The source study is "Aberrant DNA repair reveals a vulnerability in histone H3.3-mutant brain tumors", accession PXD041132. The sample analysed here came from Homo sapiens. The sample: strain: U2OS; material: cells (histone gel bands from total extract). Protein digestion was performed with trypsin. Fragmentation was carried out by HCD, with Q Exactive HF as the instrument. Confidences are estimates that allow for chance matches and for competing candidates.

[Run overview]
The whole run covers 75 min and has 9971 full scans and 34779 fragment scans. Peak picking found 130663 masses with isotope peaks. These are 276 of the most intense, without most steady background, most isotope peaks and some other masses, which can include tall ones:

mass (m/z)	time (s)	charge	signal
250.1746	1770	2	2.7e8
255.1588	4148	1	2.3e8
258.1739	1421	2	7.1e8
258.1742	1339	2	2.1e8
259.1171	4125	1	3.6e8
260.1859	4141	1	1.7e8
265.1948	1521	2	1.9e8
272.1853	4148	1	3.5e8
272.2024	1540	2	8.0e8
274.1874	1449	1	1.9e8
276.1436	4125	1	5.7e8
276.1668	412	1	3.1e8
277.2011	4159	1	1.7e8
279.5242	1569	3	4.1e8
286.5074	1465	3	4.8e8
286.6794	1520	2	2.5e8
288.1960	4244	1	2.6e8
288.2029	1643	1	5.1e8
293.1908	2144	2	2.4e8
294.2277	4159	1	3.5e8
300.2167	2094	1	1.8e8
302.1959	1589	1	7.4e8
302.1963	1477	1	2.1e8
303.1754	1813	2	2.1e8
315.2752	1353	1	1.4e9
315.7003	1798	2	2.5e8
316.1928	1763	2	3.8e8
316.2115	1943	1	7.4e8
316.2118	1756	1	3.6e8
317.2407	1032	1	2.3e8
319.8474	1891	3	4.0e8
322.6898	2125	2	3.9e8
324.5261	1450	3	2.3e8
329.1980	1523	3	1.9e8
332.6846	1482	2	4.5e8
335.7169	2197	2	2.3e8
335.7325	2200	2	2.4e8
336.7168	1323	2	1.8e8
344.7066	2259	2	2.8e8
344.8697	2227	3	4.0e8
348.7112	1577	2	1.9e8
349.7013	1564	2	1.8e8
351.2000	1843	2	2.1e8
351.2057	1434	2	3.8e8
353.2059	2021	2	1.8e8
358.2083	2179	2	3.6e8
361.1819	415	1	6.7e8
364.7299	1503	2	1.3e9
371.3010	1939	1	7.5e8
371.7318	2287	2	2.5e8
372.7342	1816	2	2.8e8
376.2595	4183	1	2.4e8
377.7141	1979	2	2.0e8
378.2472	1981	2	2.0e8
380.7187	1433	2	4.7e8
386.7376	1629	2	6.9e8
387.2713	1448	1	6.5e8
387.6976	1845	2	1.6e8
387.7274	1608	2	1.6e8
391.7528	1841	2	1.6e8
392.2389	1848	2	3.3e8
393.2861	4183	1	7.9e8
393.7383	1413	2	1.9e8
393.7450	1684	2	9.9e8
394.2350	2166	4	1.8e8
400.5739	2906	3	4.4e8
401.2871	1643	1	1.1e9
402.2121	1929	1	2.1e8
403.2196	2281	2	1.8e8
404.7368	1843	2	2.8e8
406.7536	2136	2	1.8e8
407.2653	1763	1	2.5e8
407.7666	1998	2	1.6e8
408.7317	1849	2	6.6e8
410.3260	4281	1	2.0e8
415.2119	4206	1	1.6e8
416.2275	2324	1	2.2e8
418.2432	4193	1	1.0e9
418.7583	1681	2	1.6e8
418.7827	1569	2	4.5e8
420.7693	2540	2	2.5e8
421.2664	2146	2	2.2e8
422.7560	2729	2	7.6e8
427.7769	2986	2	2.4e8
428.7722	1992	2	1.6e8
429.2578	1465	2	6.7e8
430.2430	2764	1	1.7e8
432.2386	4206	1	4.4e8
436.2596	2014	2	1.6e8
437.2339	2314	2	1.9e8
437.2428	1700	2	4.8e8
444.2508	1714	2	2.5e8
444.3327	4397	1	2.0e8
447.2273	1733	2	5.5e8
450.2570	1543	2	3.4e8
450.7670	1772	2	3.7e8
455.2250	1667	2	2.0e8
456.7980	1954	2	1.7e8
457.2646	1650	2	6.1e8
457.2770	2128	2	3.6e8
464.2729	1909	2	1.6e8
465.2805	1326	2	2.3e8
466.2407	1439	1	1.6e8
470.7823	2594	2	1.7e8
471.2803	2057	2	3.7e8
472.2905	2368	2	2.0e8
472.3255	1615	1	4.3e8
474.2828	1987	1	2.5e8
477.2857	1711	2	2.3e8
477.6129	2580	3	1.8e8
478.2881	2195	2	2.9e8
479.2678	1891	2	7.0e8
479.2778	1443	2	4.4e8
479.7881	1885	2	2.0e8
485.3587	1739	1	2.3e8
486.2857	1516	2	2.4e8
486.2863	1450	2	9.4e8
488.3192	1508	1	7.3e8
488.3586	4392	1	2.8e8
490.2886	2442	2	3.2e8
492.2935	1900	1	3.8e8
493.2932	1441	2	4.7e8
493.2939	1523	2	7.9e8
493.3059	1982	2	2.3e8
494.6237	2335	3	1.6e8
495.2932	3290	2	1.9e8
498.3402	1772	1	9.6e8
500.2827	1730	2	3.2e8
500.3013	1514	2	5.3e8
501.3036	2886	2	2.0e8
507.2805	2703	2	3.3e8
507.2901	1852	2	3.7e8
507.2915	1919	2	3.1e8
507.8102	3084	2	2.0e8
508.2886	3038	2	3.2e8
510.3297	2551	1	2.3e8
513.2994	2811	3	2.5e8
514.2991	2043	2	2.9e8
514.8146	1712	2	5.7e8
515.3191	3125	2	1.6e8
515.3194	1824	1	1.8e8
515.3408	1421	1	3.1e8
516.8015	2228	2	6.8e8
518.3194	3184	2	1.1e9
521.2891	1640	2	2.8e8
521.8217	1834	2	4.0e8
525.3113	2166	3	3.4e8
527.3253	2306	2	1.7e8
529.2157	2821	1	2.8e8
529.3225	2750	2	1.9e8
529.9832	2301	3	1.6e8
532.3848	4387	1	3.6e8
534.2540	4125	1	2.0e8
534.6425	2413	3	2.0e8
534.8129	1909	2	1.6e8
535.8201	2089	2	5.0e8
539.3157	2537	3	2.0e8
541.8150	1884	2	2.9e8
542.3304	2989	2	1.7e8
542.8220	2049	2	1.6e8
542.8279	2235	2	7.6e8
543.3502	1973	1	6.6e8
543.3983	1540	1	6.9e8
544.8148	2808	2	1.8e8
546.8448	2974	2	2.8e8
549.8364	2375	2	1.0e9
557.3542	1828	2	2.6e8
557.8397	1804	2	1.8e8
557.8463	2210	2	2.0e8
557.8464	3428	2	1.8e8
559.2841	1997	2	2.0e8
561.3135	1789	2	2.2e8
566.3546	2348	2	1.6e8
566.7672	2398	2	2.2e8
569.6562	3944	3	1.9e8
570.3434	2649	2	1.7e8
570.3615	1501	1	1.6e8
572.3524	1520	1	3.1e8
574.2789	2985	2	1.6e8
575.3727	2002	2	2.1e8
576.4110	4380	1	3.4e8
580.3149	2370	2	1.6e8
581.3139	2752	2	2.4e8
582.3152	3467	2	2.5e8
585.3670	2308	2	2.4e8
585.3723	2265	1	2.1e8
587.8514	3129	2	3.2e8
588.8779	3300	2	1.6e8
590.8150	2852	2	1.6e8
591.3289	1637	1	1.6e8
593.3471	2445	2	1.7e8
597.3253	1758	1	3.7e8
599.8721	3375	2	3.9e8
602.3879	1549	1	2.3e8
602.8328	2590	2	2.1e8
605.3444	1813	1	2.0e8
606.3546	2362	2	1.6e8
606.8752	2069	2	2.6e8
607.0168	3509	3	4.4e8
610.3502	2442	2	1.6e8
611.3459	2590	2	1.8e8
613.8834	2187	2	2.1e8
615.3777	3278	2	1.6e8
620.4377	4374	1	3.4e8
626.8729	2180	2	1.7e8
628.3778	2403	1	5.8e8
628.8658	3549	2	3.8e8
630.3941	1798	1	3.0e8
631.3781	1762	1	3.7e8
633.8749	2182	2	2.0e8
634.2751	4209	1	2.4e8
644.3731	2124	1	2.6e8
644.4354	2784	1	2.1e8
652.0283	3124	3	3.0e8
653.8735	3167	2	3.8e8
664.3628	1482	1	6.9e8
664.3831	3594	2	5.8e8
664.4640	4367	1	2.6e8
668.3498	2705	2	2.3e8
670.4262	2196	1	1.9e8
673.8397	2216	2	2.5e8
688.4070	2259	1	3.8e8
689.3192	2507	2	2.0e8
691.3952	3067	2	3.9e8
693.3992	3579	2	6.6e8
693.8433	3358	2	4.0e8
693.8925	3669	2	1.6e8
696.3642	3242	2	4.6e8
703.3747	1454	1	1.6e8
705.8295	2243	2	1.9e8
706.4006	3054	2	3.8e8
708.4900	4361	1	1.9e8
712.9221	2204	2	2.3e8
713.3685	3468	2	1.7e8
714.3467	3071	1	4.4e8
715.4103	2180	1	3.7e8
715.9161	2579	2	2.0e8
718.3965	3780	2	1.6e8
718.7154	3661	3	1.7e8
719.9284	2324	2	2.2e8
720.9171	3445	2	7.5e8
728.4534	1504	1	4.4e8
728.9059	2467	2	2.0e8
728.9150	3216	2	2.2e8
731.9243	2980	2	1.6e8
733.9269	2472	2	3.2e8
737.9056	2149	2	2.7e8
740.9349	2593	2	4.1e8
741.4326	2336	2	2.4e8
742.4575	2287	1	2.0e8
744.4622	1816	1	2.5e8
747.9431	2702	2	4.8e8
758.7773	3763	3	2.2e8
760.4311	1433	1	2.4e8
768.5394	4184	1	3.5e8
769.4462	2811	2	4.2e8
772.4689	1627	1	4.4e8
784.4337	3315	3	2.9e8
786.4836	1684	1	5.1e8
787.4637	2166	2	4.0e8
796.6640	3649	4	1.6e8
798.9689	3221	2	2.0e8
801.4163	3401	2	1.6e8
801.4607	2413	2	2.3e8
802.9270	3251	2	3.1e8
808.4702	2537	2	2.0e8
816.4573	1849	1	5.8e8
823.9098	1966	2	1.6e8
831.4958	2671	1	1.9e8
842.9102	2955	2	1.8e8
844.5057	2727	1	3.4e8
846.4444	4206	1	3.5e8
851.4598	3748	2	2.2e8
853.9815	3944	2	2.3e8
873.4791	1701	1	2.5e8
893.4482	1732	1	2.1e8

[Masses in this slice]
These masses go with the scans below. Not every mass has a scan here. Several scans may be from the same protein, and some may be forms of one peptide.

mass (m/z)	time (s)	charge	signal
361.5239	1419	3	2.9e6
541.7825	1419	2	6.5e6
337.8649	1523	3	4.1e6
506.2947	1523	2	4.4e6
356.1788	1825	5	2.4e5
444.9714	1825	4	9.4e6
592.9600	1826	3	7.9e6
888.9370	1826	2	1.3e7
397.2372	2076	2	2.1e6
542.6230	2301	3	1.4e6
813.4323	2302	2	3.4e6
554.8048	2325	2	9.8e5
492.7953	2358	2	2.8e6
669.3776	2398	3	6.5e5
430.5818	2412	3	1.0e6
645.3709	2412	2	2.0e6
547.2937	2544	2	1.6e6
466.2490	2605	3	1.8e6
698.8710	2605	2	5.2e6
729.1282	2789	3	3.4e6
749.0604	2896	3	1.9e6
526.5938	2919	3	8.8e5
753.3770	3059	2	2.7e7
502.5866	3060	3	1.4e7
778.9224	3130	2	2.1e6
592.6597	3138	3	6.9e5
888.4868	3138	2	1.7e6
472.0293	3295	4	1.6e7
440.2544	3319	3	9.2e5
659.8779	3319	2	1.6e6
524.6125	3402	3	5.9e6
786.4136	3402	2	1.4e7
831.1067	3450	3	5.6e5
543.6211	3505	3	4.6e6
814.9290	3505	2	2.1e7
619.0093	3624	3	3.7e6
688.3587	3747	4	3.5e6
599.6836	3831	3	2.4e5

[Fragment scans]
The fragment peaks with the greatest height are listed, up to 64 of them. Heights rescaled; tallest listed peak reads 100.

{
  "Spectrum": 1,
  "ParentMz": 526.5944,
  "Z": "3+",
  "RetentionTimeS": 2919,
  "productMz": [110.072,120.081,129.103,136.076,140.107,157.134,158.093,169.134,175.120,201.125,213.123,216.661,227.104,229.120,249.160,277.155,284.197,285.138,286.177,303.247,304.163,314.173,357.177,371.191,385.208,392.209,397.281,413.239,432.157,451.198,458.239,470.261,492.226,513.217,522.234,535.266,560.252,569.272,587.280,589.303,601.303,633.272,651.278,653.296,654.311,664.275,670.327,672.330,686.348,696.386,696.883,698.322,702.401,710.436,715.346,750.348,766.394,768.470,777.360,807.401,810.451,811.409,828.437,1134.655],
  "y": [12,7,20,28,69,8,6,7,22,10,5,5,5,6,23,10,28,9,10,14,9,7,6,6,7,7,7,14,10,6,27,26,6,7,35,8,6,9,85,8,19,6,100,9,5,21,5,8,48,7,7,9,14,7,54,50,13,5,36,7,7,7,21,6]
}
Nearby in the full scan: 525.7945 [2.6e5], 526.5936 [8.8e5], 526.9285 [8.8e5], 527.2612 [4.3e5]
Fragment annotation:
y1+	175.12
y2+	304.16
y3+	451.20
y4+	522.23
y5+	651.28
y6+	750.35
b2+	284.20
b3+	413.24
b4+	470.26
b5+	601.30
b6+	715.35
b7+	828.44
y1-NH3+	158.09
y4-CH4SO+	458.24
y5-CH4SO+	587.28
y5-H2O+	633.27
y6-CH4SO+	686.35
b6-NH3+	698.32
b7-NH3+	811.41
internal K(prop)EG	371.19
internal EGMN	432.16
Possible sequences:
- VK(prop)EGMNIVEAM(ox)ER, probability 0.60

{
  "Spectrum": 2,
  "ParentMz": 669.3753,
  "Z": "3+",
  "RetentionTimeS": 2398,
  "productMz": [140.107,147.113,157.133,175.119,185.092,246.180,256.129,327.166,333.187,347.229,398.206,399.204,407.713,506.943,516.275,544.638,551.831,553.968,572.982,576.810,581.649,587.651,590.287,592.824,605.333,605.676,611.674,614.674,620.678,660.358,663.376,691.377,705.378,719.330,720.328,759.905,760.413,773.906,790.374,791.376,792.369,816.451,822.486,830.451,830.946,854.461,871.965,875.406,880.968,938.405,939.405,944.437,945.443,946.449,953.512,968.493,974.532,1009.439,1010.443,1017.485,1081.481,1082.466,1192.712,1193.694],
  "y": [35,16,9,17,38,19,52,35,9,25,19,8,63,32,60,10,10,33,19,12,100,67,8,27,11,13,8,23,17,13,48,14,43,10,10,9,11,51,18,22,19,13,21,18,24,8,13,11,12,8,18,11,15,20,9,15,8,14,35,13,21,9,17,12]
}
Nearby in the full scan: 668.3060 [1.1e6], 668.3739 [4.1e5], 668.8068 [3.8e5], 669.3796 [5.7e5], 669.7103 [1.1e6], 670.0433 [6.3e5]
Fragment annotation:
y1+	147.11
y2+	246.18
y3+	347.23
y8+	822.49
y11+	1192.71
b7++	407.71
b10++	592.82
b13++	705.38
b14++	773.91
b15++	830.45
b16++	880.97
b7-NH3++	399.20
b16-H2O++	871.97
parent-H2O+++	663.38
b15++ 13C	830.95
Possible sequences:
- RAVSREDSVK(prop)PGAHLTVK, probability 0.40

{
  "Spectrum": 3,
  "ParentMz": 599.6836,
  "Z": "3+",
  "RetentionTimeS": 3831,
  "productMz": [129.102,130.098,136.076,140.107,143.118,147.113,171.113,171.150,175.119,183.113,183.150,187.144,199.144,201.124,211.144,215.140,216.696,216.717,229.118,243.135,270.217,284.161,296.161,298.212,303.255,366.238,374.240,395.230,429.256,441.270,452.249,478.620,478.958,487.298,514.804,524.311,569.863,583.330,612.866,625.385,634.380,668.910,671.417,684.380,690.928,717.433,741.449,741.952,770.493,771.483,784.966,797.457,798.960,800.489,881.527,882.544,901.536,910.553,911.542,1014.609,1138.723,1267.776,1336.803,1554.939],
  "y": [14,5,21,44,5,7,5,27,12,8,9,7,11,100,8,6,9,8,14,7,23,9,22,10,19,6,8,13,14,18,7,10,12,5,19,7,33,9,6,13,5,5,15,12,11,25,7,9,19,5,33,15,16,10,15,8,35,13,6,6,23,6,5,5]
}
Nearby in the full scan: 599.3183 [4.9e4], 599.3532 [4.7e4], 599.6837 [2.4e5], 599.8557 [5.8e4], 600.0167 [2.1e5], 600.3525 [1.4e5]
Fragment annotation:
y1+	147.11
y3+	374.24
y6+	800.49
y9+	1138.72
y9++	569.86
y10+	1267.78
y10++	634.38
y11++	690.93
y12++	741.45
y13++	784.97
b2+	229.12
y1-H2O+	129.10
y10-H2O++	625.39
a2+	201.12
y12++ 13C	741.95
Possible sequences:
- DLSTIEPLKK(prop)LENLK, probability 0.85

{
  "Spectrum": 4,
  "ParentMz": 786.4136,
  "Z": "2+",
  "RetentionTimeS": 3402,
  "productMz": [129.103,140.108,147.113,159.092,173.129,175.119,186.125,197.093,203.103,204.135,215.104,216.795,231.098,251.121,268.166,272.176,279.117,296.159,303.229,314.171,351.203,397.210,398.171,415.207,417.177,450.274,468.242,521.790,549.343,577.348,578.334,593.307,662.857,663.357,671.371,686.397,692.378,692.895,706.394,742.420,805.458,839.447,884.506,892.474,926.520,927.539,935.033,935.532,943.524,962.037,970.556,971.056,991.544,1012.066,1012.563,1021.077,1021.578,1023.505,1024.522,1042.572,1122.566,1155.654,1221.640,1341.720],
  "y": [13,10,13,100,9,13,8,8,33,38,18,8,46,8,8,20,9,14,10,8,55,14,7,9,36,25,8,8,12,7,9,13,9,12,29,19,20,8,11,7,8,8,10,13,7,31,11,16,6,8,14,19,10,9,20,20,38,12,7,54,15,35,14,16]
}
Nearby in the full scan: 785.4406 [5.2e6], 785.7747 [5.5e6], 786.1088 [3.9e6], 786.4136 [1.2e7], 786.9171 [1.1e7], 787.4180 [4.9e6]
Fragment annotation:
y1+	147.11
y2+	204.14
y3+	351.20
y4+	450.27
y5+	549.34
y6+	686.40
y8+	927.54
y9+	1042.57
y9++	521.79
y10+	1155.65
y10++	578.33
y11+	1341.72
y11++	671.37
b2+	231.10
b3+	417.18
b8+	1023.51
b9+	1122.57
b10+	1221.64
y1-H2O+	129.10
y2-H2O+	186.13
y11-NH3++	662.86
a2+	203.10
imm(W)	159.09
y11-NH3++ 13C	663.36
Possible sequences:
- TEWLDGK(prop)HVVFGK, probability 0.90

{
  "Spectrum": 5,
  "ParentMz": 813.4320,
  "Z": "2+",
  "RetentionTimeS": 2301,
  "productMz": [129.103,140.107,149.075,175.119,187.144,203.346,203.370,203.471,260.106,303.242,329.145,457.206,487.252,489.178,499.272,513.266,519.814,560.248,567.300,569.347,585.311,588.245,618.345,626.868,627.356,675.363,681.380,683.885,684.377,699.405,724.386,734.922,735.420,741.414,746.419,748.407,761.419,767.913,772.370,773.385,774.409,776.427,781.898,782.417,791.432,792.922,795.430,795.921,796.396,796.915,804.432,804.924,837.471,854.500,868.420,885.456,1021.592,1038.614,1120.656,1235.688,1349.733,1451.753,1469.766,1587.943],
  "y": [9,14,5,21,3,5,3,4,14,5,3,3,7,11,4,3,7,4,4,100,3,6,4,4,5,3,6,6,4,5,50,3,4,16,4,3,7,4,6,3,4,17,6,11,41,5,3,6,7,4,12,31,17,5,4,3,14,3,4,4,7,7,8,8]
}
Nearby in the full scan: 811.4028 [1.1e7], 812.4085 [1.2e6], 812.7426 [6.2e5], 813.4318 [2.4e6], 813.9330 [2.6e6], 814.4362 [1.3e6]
Fragment annotation:
y1+	175.12
y6+	741.41
y7+	854.50
y8+	1038.61
y8++	519.81
y9++	569.35
y10++	626.87
y11++	683.89
b2+	260.11
b4+	489.18
b5+	588.25
b6+	772.37
b7+	885.46
b12+	1451.75
y4-NH3+	499.27
y6-NH3+	724.39
y7-NH3+	837.47
y8-NH3+	1021.59
y9-NH3+	1120.66
y10-NH3+	1235.69
y10-NH3++	618.35
y11-NH3+	1349.73
y11-NH3++	675.36
b7-NH3+	868.42
a5+	560.25
parent-H2O++	804.43
parent-NH3++	804.92
internal NDV	329.15
internal QNDV	457.21
internal NDVK(prop)	513.27
internal PQGQR	567.30
Possible sequences:
- MQNDVK(prop)LPQGQRR, probability 0.90

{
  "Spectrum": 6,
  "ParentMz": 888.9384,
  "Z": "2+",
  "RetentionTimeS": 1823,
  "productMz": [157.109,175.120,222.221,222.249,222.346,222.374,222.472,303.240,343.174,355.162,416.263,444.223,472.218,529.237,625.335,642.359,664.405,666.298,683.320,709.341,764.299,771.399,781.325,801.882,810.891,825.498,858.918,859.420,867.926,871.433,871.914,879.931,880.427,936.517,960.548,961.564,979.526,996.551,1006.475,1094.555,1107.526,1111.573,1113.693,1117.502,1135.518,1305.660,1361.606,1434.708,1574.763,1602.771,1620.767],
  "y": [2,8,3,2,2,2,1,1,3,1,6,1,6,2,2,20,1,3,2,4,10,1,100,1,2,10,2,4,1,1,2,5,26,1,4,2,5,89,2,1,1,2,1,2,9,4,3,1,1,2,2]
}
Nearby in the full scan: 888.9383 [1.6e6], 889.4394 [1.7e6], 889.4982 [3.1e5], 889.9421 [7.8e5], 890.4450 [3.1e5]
Fragment annotation:
y1+	175.12
y3+	416.26
y5+	642.36
y6+	771.40
y8+	996.55
y9+	1111.57
y11+	1305.66
y12+	1434.71
y14+	1620.77
y14++	810.89
b3+	343.17
b4+	472.22
b5+	529.24
b6+	666.30
b7+	781.33
b9+	1006.48
b10+	1135.52
b12+	1361.61
b14++	801.88
y1-H2O+	157.11
y5-NH3+	625.34
y8-NH3+	979.53
y9-NH3+	1094.56
y12-NH3++	709.34
b7-NH3+	764.30
b10-H2O+	1117.50
a4+	444.22
a10+	1107.53
parent-H2O++	879.93
parent-NH3++	880.43
internal PEQ	355.16
Possible sequences:
- RGEEGHDPKEPEQLR, probability 0.99

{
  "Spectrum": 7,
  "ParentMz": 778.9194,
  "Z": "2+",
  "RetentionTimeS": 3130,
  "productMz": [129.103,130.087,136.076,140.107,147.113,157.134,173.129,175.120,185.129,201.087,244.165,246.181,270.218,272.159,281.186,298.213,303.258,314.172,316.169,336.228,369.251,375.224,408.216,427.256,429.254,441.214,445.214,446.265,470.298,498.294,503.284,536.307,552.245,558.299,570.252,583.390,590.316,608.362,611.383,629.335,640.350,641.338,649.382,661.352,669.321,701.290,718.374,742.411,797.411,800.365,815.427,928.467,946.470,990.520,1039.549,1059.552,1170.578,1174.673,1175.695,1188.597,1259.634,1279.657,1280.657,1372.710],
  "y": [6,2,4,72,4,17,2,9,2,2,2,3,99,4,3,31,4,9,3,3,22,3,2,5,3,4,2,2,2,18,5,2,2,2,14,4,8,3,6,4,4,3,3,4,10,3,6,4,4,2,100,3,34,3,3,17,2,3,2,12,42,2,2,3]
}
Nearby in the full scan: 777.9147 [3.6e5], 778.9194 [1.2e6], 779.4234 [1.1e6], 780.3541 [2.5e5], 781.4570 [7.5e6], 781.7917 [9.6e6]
Fragment annotation:
y1+	147.11
y2+	246.18
y3+	375.22
y4+	446.27
y5+	503.28
y6+	590.32
y7+	661.35
y8+	718.37
y9+	815.43
y9++	408.22
y10+	946.47
y11+	1059.55
y12+	1188.60
y13+	1259.63
y14+	1372.71
b2+	298.21
b3+	369.25
b4+	498.29
b5+	611.38
b6+	742.41
y1-H2O+	129.10
y1-NH3+	130.09
y9-H2O+	797.41
y12-H2O+	1170.58
b2-NH3+	281.19
a1+	157.13
a2+	270.22
a4+	470.30
internal IA	185.13
internal AE	201.09
internal IAE	314.17
internal IAEL	427.26
internal PGASGA	441.21
internal AELM	445.21
Possible sequences:
- K(prop)IAELMPGASGAEVK, probability 0.90

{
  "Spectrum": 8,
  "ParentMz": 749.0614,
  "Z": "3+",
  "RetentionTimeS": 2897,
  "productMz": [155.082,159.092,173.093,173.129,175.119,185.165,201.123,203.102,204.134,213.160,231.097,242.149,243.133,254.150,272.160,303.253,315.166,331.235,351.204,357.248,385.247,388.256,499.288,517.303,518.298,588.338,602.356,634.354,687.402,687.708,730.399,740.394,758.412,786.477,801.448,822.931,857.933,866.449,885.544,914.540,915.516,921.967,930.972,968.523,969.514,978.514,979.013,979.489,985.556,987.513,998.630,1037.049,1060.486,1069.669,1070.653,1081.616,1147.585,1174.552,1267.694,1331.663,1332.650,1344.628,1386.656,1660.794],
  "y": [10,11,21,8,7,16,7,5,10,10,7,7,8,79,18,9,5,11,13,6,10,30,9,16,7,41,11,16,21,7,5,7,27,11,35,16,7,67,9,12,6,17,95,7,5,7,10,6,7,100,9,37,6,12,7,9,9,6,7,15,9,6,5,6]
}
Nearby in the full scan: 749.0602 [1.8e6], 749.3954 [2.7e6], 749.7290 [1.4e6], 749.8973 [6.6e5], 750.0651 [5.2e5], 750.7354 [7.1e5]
Fragment annotation:
y2+	331.24
y3+	388.26
y4+	517.30
y5+	588.34
y6+	687.40
y7+	801.45
y8+	914.54
y14++	758.41
y15++	822.93
y16++	866.45
y17++	930.97
y18++	987.51
y19++	1037.05
b2+	173.09
b3+	272.16
b4+	385.25
y4-H2O+	499.29
y16-NH3++	857.93
y17-H2O++	921.97
y18-H2O++	978.51
b2-H2O+	155.08
b3-H2O+	254.15
a4+	357.25
internal TV-CO	173.13
internal VL-CO	185.17
internal TV	201.12
internal VL	213.16
internal GK(prop)	242.15
internal LE	243.13
y18-H2O++ 13C	979.01
Possible sequences:
- ATVLESEGTRESAINVAEGK(prop)K, probability 0.75
- ATVLESEGTRESAINVAEGKK(prop), probability 0.10

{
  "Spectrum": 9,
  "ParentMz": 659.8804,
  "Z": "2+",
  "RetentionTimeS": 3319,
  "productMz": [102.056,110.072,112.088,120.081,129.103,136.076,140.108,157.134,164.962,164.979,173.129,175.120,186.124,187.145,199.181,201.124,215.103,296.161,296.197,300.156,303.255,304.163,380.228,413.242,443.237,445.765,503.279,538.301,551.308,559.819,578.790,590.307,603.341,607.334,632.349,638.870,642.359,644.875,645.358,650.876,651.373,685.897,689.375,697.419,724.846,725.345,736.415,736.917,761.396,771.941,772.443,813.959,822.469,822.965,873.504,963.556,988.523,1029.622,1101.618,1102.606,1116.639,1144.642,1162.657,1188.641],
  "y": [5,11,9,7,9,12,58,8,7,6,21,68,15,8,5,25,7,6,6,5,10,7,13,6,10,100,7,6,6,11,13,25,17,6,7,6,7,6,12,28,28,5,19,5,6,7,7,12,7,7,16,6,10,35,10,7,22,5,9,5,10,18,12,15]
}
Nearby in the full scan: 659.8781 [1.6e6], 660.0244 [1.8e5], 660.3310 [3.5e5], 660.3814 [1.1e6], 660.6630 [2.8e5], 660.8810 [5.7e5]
Fragment annotation:
y1+	175.12
y2+	304.16
y4+	607.33
y6++	445.77
y7++	503.28
y8++	559.82
y9++	603.34
b2+	201.12
b9+	1144.64
y3-NH3+	443.24
y4-NH3+	590.31
y5-NH3+	689.38
y6-NH3+	873.50
y7-NH3+	988.52
y8-NH3+	1101.62
y8-NH3++	551.31
y9-NH3+	1188.64
b3-H2O+	296.20
a2+	173.13
a9+	1116.64
parent-H2O++	650.88
parent-NH3++	651.37
internal DK(prop)	300.16
internal LDK(prop)	413.24
imm(E)	102.06
imm(R-NH3)	112.09
imm(F)	120.08
Possible sequences:
- LSLDK(prop)VFRER, probability 0.90

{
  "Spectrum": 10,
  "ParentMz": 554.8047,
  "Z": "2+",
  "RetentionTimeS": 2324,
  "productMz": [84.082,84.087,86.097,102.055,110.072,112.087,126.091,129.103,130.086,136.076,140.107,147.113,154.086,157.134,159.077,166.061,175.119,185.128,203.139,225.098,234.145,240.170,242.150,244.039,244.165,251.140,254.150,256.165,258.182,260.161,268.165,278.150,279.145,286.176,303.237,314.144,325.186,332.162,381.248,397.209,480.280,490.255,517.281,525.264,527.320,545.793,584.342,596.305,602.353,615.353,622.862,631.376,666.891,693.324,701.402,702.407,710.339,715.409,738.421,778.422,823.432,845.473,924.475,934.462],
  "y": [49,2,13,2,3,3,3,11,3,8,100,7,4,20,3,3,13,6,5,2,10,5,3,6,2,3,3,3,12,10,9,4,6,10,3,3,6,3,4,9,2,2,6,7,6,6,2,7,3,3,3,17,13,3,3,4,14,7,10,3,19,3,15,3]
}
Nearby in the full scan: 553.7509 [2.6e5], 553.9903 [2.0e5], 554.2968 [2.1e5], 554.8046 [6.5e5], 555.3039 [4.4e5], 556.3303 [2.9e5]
Fragment annotation:
y1+	147.11
y2+	234.15
y3+	397.21
y5+	525.26
y6+	596.31
y8+	823.43
y9+	924.48
b2+	286.18
b5+	584.34
y1-H2O+	129.10
y1-NH3+	130.09
y7-NH3+	693.32
b2-H2O+	268.17
b3-H2O+	381.25
a1+	157.13
a2+	258.18
parent-H2O++	545.79
internal NAGA	314.14
imm(K-NH3)	84.08
imm(L/I)	86.10
imm(Y)	136.08
Possible sequences:
- K(prop)TLNAGAYSK, probability 0.85
- (prop)-KTLNAGAYSK, probability 0.05

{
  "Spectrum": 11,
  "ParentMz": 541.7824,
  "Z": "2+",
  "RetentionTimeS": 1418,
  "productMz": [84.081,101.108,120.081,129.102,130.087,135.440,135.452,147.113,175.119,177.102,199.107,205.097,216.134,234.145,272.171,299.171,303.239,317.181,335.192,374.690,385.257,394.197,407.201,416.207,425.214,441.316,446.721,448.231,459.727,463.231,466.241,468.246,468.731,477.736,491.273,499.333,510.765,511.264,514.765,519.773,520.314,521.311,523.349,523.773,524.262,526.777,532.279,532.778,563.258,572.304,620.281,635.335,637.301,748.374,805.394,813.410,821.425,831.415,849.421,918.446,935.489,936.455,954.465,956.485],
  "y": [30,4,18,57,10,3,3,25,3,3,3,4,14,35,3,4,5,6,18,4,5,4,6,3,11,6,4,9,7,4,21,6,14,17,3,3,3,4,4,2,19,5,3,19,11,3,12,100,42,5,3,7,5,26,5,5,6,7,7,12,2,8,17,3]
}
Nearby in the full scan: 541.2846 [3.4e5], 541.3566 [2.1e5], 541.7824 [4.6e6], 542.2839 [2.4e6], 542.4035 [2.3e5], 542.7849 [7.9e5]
Fragment annotation:
y1+	147.11
y2+	234.15
y3+	335.19
y5+	520.31
y6+	635.34
y9+	935.49
y9++	468.25
b2+	205.10
b4+	448.23
b5+	563.26
b6+	620.28
b7+	748.37
b7++	374.69
b8+	849.42
b8++	425.21
b9+	936.46
b9++	468.73
y1-H2O+	129.10
y1-NH3+	130.09
y2-H2O+	216.13
y3-H2O+	317.18
b8-H2O+	831.42
b8-H2O++	416.21
b9-H2O+	918.45
b9-H2O++	459.73
a2+	177.10
a8+	821.43
parent-H2O++	532.78
imm(K-NH3)	84.08
imm(K)	101.11
imm(F)	120.08
Possible sequences:
- FGSRN(deam)GKTSK, probability 0.99

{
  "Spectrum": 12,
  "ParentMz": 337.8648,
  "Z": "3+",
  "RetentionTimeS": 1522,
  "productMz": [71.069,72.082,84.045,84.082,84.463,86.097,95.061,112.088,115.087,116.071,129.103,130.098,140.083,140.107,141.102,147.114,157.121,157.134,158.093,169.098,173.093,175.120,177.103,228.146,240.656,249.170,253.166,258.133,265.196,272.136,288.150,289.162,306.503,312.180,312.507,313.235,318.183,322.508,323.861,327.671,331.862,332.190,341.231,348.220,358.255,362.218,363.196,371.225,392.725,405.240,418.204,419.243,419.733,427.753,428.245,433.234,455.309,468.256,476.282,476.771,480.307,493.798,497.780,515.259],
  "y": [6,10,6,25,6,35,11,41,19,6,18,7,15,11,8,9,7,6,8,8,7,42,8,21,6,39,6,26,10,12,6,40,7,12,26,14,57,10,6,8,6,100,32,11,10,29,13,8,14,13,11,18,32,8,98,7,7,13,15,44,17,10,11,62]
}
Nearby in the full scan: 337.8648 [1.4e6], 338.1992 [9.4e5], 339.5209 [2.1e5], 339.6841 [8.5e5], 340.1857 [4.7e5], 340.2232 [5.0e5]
Fragment annotation:
y1+	175.12
y2+	289.16
y3+	418.20
y4+	515.26
y4++	258.13
y6++	392.73
y7++	428.25
b2+	228.15
b3+	341.23
b4++	249.17
b6++	362.22
b7++	419.24
y1-NH3+	158.09
y2-NH3+	272.14
y5-NH3++	327.67
y7-NH3++	419.73
b4-NH3+	480.31
b4-NH3++	240.66
a3+	313.24
parent-H2O+++	331.86
parent-NH3+++	332.19
imm(E-H2O)	84.05
imm(L/I)	86.10
imm(R-NH3)	112.09
Possible sequences:
- RAIRPENR, probability 0.99

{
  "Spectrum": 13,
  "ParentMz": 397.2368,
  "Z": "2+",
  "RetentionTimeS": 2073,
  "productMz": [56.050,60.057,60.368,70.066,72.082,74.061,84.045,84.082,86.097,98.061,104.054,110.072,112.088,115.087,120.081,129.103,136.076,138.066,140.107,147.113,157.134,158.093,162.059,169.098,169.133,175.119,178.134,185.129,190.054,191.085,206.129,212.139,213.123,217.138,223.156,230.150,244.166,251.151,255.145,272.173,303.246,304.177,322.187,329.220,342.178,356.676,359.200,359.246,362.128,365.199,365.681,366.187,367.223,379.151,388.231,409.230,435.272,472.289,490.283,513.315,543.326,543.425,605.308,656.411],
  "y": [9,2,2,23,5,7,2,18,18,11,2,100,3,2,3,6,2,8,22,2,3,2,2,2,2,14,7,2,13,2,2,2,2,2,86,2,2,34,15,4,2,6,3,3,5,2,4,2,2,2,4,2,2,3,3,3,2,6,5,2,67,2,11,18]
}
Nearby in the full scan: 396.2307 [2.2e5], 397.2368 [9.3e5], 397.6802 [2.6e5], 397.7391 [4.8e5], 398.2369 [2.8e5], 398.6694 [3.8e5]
Fragment annotation:
y1+	175.12
y2+	272.17
y3+	359.20
y4+	472.29
y5+	543.33
y6+	656.41
b2+	251.15
b3+	322.19
b4+	435.27
y1-NH3+	158.09
y2-NH3+	255.15
y3-NH3+	342.18
b3-H2O+	304.18
a2+	223.16
parent-H2O++	388.23
internal IA-CO	157.13
internal IA	185.13
imm(P)	70.07
imm(L/I)	86.10
imm(H)	110.07
imm(R-NH3)	112.09
Possible sequences:
- HIALSPR, probability 0.50
- HLALSPR, probability 0.50

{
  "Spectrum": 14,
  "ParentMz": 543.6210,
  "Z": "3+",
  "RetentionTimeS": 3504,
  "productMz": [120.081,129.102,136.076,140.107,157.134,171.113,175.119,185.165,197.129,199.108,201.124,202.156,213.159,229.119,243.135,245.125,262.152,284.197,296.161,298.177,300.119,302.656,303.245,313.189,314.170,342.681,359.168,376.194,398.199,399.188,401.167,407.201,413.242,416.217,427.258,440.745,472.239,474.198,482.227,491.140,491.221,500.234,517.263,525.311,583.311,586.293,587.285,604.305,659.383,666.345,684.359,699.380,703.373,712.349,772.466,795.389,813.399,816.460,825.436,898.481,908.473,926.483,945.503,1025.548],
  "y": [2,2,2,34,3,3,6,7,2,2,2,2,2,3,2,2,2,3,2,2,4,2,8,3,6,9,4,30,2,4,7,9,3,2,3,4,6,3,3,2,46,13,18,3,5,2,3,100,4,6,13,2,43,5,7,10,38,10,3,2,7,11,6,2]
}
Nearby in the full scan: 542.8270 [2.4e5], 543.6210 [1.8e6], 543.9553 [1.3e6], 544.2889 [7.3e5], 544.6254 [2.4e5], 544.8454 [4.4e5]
Fragment annotation:
y1+	175.12
y2+	262.15
y3+	376.19
y4+	491.22
y5+	604.31
y5++	302.66
y6+	703.37
y7+	816.46
y8+	945.50
b2+	199.11
b4+	401.17
b5+	500.23
b6+	684.36
b6++	342.68
b7+	813.40
b7++	407.20
b8+	926.48
b9+	1025.55
y2-NH3+	245.13
y3-NH3+	359.17
y4-NH3+	474.20
y5-H2O+	586.29
y5-NH3+	587.29
b5-H2O+	482.23
b6-H2O+	666.35
b7-H2O+	795.39
b7-H2O++	398.20
b8-H2O+	908.47
a2+	171.11
a5+	472.24
internal LV-CO	185.17
internal LD-CO	201.12
internal LV	213.16
internal LD	229.12
internal EL	243.14
internal VK(prop)	284.20
internal K(prop)E-H2O	296.16
internal PSD	300.12
internal K(prop)E	314.17
internal PSDV	399.19
internal VK(prop)E	413.24
internal K(prop)EL	427.26
internal PSDVK(prop)	583.31
internal PSDVK(prop)E	712.35
Possible sequences:
- TPSDVK(prop)ELVLDNSR, probability 0.90

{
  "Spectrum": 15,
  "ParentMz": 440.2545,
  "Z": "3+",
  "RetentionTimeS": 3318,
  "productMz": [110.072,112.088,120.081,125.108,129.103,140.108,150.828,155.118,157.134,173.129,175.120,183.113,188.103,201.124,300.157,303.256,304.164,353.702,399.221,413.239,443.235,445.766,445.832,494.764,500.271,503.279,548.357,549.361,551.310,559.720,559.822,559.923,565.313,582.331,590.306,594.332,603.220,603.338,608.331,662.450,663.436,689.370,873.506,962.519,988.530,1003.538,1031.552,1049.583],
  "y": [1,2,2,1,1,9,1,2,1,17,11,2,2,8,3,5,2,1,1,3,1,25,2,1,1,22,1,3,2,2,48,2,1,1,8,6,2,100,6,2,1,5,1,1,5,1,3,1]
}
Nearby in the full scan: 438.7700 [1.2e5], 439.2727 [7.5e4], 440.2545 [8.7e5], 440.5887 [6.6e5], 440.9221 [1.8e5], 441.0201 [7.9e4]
The same neutral mass as scan 9, in a different charge state and at about the same time. Recurring here: scan 9's b2+, y1+, y2+, y6++, y7++, y8++ and y9++.
Fragment annotation:
y1+	175.12
y2+	304.16
y5++	353.70
y6++	445.77
y7++	503.28
y8++	559.82
y9++	603.34
b2+	201.12
y3-NH3+	443.24
y4-NH3+	590.31
y5-NH3+	689.37
y7-NH3+	988.53
y7-NH3++	494.76
y8-NH3++	551.31
y9-H2O++	594.33
b2-H2O+	183.11
a2+	173.13
internal DK(prop)	300.16
internal LDK(prop)	413.24
internal SLDK(prop)	500.27
imm(R-NH3)	112.09
imm(F)	120.08
Possible sequences:
- LSLDK(prop)VFRER, probability 0.90

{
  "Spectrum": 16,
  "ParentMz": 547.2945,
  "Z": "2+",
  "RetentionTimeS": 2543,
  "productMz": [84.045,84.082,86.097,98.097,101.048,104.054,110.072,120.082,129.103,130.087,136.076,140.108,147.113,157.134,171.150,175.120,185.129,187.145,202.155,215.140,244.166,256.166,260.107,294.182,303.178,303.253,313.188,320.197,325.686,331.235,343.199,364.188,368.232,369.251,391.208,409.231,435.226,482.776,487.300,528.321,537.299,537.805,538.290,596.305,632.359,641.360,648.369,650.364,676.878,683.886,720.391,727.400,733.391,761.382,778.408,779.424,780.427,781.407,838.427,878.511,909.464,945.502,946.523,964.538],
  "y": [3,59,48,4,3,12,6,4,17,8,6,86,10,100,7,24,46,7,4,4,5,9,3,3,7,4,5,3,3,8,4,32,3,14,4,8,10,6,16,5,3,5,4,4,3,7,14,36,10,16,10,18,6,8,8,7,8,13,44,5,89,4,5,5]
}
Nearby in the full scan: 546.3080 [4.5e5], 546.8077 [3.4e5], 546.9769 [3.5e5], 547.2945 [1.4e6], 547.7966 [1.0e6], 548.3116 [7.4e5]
Fragment annotation:
y1+	175.12
y2+	303.18
y3+	487.30
y4+	650.36
y4++	325.69
y5+	781.41
y5++	391.21
y6+	838.43
y7+	909.46
b2+	185.13
b3+	256.17
b4+	313.19
a2+	157.13
parent-H2O++	538.29
internal AGM	260.11
imm(Q-NH3)	84.05
imm(L/I)	86.10
imm(M)	104.05
imm(Y)	136.08
Possible sequences:
- AIAGMYK(prop)QR, probability 0.90

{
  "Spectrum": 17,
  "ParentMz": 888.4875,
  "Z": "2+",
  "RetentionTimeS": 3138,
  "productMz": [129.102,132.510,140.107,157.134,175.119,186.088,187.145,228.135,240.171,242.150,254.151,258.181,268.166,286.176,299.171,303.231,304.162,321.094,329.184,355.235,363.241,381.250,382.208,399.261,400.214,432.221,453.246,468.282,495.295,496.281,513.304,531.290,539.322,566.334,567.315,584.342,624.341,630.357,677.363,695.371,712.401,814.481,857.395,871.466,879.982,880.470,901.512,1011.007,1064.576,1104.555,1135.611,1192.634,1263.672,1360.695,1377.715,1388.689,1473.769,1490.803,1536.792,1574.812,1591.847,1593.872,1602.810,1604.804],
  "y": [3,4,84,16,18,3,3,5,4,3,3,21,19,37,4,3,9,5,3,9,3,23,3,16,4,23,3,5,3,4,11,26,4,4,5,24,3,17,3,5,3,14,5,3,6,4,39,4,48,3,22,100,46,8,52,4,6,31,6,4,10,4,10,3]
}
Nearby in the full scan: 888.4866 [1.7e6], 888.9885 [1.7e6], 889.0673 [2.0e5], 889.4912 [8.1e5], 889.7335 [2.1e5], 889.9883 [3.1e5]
Against scan 10, the neutral mass is about 667.37 Da heavier. Recurring here: scan 10's b2+ and b5+. Shifted by that mass: that scan's y1+ to 814.48 (y6+ here), y2+ to 901.51 (y7+ here), y3+ to 1064.58 (y8+ here), y5+ to 1192.63 (y10+ here), y6+ to 1263.67 (y11+ here).
Fragment annotation:
y1+	175.12
y2+	304.16
y3+	432.22
y4+	531.29
y5+	630.36
y6+	814.48
y7+	901.51
y8+	1064.58
y9+	1135.61
y10+	1192.63
y11+	1263.67
y12+	1377.72
y13+	1490.80
y14+	1591.85
b2+	286.18
b3+	399.26
b4+	513.30
b5+	584.34
b7+	712.40
y12-NH3+	1360.70
y13-NH3+	1473.77
y14-NH3+	1574.81
b2-H2O+	268.17
b3-H2O+	381.25
b4-H2O+	495.30
b4-NH3+	496.28
b5-H2O+	566.33
b5-NH3+	567.32
b6-NH3+	624.34
b7-NH3+	695.37
a1+	157.13
a2+	258.18
parent-NH3++	879.98
internal NA	186.09
internal LN	228.14
internal LNA	299.17
internal TLN	329.18
Possible sequences:
- K(prop)TLNAGAYSK(prop)VVQER, probability 0.90

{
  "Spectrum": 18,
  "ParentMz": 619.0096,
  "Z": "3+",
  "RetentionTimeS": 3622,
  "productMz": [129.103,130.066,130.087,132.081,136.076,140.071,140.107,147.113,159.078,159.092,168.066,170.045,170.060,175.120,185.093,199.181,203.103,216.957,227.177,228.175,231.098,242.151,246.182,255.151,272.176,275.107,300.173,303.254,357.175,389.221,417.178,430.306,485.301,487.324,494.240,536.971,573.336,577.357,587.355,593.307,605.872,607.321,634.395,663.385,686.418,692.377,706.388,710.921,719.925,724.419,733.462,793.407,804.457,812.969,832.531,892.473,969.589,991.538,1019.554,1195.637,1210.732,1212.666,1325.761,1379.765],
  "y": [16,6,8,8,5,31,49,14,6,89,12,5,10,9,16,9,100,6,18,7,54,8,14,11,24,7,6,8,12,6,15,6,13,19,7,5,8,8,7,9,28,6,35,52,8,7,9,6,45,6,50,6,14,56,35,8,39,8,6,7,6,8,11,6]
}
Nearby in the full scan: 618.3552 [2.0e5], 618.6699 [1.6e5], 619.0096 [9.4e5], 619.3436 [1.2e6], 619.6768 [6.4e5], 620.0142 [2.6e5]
Against scan 4, this peptide measures about 283.19 Da heavier. Recurring here: scan 4's b2+, b3+ and y1+. Shifted by that mass: that scan's y2+ to 487.32 (y4+ here), y3+ to 634.40 (y5+ here), y4+ to 733.46 (y6+ here), y5+ to 832.53 (y7+ here), y6+ to 969.59 (y8+ here).
Fragment annotation:
y1+	147.11
y2+	246.18
y3+	430.31
y4+	487.32
y5+	634.40
y6+	733.46
y7+	832.53
y8+	969.59
y8++	485.30
y9++	577.36
y10+	1210.73
y10++	605.87
y11+	1325.76
y11++	663.39
y12++	719.93
y13++	812.97
b2+	231.10
b3+	417.18
y1-H2O+	129.10
y1-NH3+	130.09
y12-H2O++	710.92
y13-NH3++	804.46
a2+	203.10
internal GK(prop)	242.15
internal WL-CO	272.18
internal WL	300.17
internal DGK(prop)	357.18
internal FGK(prop)	389.22
internal DGK(prop)H	494.24
imm(W)	159.09
Possible sequences:
- TEWLDGK(prop)HVVFGK(prop)VK, probability 0.90

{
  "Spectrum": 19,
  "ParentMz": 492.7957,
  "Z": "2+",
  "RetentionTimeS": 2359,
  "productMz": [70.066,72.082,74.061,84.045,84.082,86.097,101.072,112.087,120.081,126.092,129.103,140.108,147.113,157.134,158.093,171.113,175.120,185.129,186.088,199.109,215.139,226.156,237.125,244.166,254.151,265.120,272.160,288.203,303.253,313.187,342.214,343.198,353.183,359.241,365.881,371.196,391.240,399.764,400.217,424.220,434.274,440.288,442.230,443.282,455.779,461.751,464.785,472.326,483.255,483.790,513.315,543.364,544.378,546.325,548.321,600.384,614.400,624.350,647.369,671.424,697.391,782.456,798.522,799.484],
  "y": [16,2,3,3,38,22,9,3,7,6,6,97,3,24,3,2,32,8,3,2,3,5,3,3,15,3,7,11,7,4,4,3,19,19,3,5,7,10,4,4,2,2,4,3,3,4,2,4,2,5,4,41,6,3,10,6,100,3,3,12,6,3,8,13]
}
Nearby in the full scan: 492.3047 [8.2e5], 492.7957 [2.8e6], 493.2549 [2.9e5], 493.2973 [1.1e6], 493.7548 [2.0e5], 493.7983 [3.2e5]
Fragment annotation:
y1+	175.12
y2+	288.20
y3+	359.24
y4+	543.36
b2+	313.19
b3+	442.23
b5+	697.39
y1-NH3+	158.09
y3-NH3+	342.21
y6-H2O+	782.46
b3-H2O+	424.22
a1+	157.13
parent-H2O++	483.79
imm(E-H2O)	84.05
imm(L/I)	86.10
imm(Q)	101.07
imm(R-NH3)	112.09
Possible sequences:
- K(prop)QEK(prop)ALR, probability 0.70
- (prop)-KQEK(prop)ALR, probability 0.20

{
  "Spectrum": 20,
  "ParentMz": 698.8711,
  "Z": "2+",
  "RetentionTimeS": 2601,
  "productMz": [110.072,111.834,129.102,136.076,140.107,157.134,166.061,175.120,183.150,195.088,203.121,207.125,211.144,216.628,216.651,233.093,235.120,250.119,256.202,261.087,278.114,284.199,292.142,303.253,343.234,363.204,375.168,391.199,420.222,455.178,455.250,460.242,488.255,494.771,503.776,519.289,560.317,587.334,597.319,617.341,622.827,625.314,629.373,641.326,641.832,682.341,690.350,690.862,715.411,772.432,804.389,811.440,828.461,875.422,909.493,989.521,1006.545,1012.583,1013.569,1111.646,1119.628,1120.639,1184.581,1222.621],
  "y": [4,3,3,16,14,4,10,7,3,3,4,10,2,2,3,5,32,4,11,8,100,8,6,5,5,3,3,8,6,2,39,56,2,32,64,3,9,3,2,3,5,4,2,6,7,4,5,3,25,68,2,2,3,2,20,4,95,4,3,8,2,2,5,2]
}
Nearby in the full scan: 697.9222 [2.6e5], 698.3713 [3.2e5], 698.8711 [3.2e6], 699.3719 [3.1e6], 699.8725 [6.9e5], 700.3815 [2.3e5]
Fragment annotation:
y1+	175.12
y4+	420.22
y5+	519.29
y7+	715.41
y8+	772.43
y9+	909.49
y9++	455.25
y10+	1006.55
y10++	503.78
y11+	1119.63
y11++	560.32
y12++	617.34
b2+	278.11
b3+	391.20
b4+	488.26
b5+	625.31
b12+	1222.62
y10-NH3+	989.52
y10-H2O++	494.77
b2-NH3+	261.09
a2+	250.12
a5+	597.32
internal IP-CO	183.15
internal HG	195.09
internal PH-CO	207.13
internal IP	211.14
internal PH	235.12
internal PHG	292.14
internal PHGPVV	587.33
imm(H)	110.07
imm(Y)	136.08
y11+ 13C	1120.64
Possible sequences:
- YNIPHGPVVGSTR, probability 0.99

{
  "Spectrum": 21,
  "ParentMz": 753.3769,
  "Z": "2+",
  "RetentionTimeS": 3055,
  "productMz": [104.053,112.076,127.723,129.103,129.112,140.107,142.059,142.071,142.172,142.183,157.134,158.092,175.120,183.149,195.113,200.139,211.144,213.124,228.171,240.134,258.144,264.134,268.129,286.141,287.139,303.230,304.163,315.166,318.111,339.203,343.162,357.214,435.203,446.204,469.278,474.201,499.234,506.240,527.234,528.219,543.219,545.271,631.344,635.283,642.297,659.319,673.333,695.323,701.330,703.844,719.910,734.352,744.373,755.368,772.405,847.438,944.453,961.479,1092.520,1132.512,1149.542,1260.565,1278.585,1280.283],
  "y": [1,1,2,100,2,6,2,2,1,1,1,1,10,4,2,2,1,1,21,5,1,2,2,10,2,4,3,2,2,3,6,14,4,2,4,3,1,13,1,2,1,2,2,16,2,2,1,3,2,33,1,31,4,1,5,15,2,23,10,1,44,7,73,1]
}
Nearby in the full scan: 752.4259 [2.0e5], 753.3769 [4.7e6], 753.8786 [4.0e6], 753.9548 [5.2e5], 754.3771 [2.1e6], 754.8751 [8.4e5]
Fragment annotation:
y1+	175.12
y2+	304.16
y3+	435.20
y4+	506.24
y5+	635.28
y6+	734.35
y7+	847.44
y8+	961.48
y9+	1092.52
y10+	1149.54
y11+	1278.59
y12++	703.84
b2+	228.17
b3+	357.21
b5+	545.27
b6+	659.32
b7+	772.41
y1-NH3+	158.09
y2-NH3+	287.14
y8-NH3+	944.45
y10-NH3+	1132.51
y11-H2O+	1260.57
b2-NH3+	211.14
b3-H2O+	339.20
b6-NH3+	642.30
parent-H2O++	744.37
internal KE-H2O	240.13
internal KE	258.14
internal KEG	315.17
internal EGM	318.11
internal KEGM	446.20
imm(M)	104.05
imm(R)	129.11
Possible sequences:
- VKEGMNIVEAMER, probability 0.99

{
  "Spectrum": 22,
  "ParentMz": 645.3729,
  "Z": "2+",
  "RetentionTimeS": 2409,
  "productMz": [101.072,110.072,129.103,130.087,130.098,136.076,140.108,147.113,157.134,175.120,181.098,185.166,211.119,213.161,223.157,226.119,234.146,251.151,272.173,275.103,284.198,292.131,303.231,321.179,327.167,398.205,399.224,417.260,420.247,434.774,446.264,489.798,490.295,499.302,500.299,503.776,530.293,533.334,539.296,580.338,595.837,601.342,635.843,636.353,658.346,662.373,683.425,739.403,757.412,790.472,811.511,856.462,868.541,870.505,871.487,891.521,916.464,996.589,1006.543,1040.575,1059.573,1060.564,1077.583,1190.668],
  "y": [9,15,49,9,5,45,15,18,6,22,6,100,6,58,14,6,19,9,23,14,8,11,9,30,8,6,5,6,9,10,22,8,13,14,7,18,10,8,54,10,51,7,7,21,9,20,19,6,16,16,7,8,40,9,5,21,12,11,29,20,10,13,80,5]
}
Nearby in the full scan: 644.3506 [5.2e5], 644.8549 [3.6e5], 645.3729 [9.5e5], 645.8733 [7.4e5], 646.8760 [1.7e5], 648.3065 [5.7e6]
Fragment annotation:
y1+	147.11
y2+	234.15
y3+	321.18
y4+	420.25
y5+	533.33
y6+	662.37
y7+	790.47
y8+	891.52
y8++	446.26
y9+	1006.54
y9++	503.78
y10+	1077.58
y10++	539.30
y11+	1190.67
y11++	595.84
b2+	213.16
b3+	284.20
b4+	399.22
b7+	757.41
b8+	870.51
y1-H2O+	129.10
y1-NH3+	130.09
y10-H2O+	1059.57
y10-NH3+	1060.56
y10-H2O++	530.29
b7-H2O+	739.40
a2+	185.17
Possible sequences:
- VLADTKELVSSK, probability 0.90

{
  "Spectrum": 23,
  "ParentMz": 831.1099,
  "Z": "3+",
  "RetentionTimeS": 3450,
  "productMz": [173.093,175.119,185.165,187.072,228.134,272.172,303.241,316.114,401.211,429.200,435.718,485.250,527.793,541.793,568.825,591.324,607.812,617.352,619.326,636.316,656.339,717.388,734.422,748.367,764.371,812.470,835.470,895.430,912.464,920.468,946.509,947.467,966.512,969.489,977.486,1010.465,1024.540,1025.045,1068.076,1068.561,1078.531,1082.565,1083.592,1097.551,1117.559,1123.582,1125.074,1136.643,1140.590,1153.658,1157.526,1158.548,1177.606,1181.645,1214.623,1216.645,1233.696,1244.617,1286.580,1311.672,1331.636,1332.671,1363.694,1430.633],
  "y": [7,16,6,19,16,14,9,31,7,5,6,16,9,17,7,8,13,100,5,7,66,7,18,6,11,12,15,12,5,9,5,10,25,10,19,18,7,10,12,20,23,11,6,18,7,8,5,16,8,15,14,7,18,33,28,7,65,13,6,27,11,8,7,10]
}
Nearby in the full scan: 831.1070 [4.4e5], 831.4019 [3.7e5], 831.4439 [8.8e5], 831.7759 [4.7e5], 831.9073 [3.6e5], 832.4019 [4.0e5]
Fragment annotation:
y1+	175.12
y6+	636.32
y7+	764.37
y9+	920.47
y10+	977.49
y11+	1078.53
y12+	1177.61
y14+	1363.69
y18++	946.51
y20++	1024.54
y21++	1068.08
y23++	1181.65
b3+	228.13
b12+	1214.62
b12++	607.81
y22-NH3++	1123.58
y20++ 13C	1025.05
Possible sequences:
- GAVQSGVDKTK(prop)SVVTGGVQSVMGSR via the M+1 peak, probability 0.45
- GAVQSGVDK(prop)TKSVVTGGVQSVMGSR via the M+1 peak, probability 0.30

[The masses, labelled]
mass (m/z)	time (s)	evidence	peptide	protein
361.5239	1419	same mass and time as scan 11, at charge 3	FGSRN(deam)GKTSK	PPIA
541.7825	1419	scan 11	FGSRN(deam)GKTSK	PPIA
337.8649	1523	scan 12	RAIRPENR	EMD
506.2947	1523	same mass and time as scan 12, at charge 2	RAIRPENR	EMD
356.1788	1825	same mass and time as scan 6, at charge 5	RGEEGHDPKEPEQLR	HNRNPA3
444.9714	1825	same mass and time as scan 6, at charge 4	RGEEGHDPKEPEQLR	HNRNPA3
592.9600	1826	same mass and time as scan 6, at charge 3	RGEEGHDPKEPEQLR	HNRNPA3
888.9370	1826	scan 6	RGEEGHDPKEPEQLR	HNRNPA3
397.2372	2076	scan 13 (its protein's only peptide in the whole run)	HIALSPR (I or L uncertain)	POLR1F (or a close relative) (rests on one peptide)
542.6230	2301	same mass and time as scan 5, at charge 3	MQNDVK(prop)LPQGQRR	SLC25A10
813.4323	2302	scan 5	MQNDVK(prop)LPQGQRR	SLC25A10
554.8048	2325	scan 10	K(prop)TLNAGAYSK (site uncertain)	PPT1
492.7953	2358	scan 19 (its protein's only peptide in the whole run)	K(prop)QEK(prop)ALR (site uncertain)	GPATCH8 (rests on one peptide)
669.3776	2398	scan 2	RAVSREDSVK(prop)PGAHLTVK (only a guess)	HNRNPA3, if the peptide is right
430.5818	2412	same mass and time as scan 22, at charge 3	VLADTKELVSSK	PLIN3
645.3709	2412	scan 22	VLADTKELVSSK	PLIN3
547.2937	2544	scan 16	AIAGMYK(prop)QR	PRRC1
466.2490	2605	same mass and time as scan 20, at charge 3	YNIPHGPVVGSTR	EMD
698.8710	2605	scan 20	YNIPHGPVVGSTR	EMD
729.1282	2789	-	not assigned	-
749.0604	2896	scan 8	ATVLESEGTRESAINVAEGK(prop)K (site uncertain)	STOML2
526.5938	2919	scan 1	VK(prop)EGMNIVEAM(ox)ER (uncertain)	PPIA, if the peptide is right
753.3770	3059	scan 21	VKEGMNIVEAMER	PPIA
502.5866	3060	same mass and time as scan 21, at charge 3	VKEGMNIVEAMER	PPIA
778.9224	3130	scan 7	K(prop)IAELMPGASGAEVK	PSMC5
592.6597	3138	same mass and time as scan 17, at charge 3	K(prop)TLNAGAYSK(prop)VVQER	PPT1
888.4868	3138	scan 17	K(prop)TLNAGAYSK(prop)VVQER	PPT1
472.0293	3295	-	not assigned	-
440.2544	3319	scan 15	LSLDK(prop)VFRER	STOML2
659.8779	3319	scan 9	LSLDK(prop)VFRER	STOML2
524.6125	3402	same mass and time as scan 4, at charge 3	TEWLDGK(prop)HVVFGK	PPIA
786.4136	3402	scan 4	TEWLDGK(prop)HVVFGK	PPIA
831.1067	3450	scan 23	GAVQSGVDKTK(prop)SVVTGGVQSVMGSR via the M+1 peak (only a guess)	PLIN3, if the peptide is right
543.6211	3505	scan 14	TPSDVK(prop)ELVLDNSR	ANP32A
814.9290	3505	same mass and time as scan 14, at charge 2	TPSDVK(prop)ELVLDNSR	ANP32A
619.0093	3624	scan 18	TEWLDGK(prop)HVVFGK(prop)VK	PPIA
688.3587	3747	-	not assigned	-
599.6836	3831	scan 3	DLSTIEPLKK(prop)LENLK	ANP32A

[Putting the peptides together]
- Scans 3 and 14: 2 peptides of Acidic leucine-rich nuclear phosphoprotein 32 family member A (ANP32A, P39687). These scans cover residues 15-28 and 102-116 of its 249 residues.
- Scans 4, 11, 18 and 21: 4 peptides of Peptidyl-prolyl cis-trans isomerase A (PPIA, P62937). These scans cover residues 119-154 of its 165 residues. Scan 1 may belong here too.
- Scans 8, 9 and 15: 2 peptides of Stomatin-like protein 2, mitochondrial (STOML2, Q9UJZ1). These scans cover residues 141-150 and 202-222 of its 356 residues.
- Scans 10 and 17: 2 peptides of Palmitoyl-protein thioesterase 1 (PPT1, P50897). These scans cover residues 165-179 of its 306 residues.
- Scans 12 and 20: 2 peptides of Emerin (EMD, P50402). These scans cover residues 19-31 and 204-211 of its 254 residues.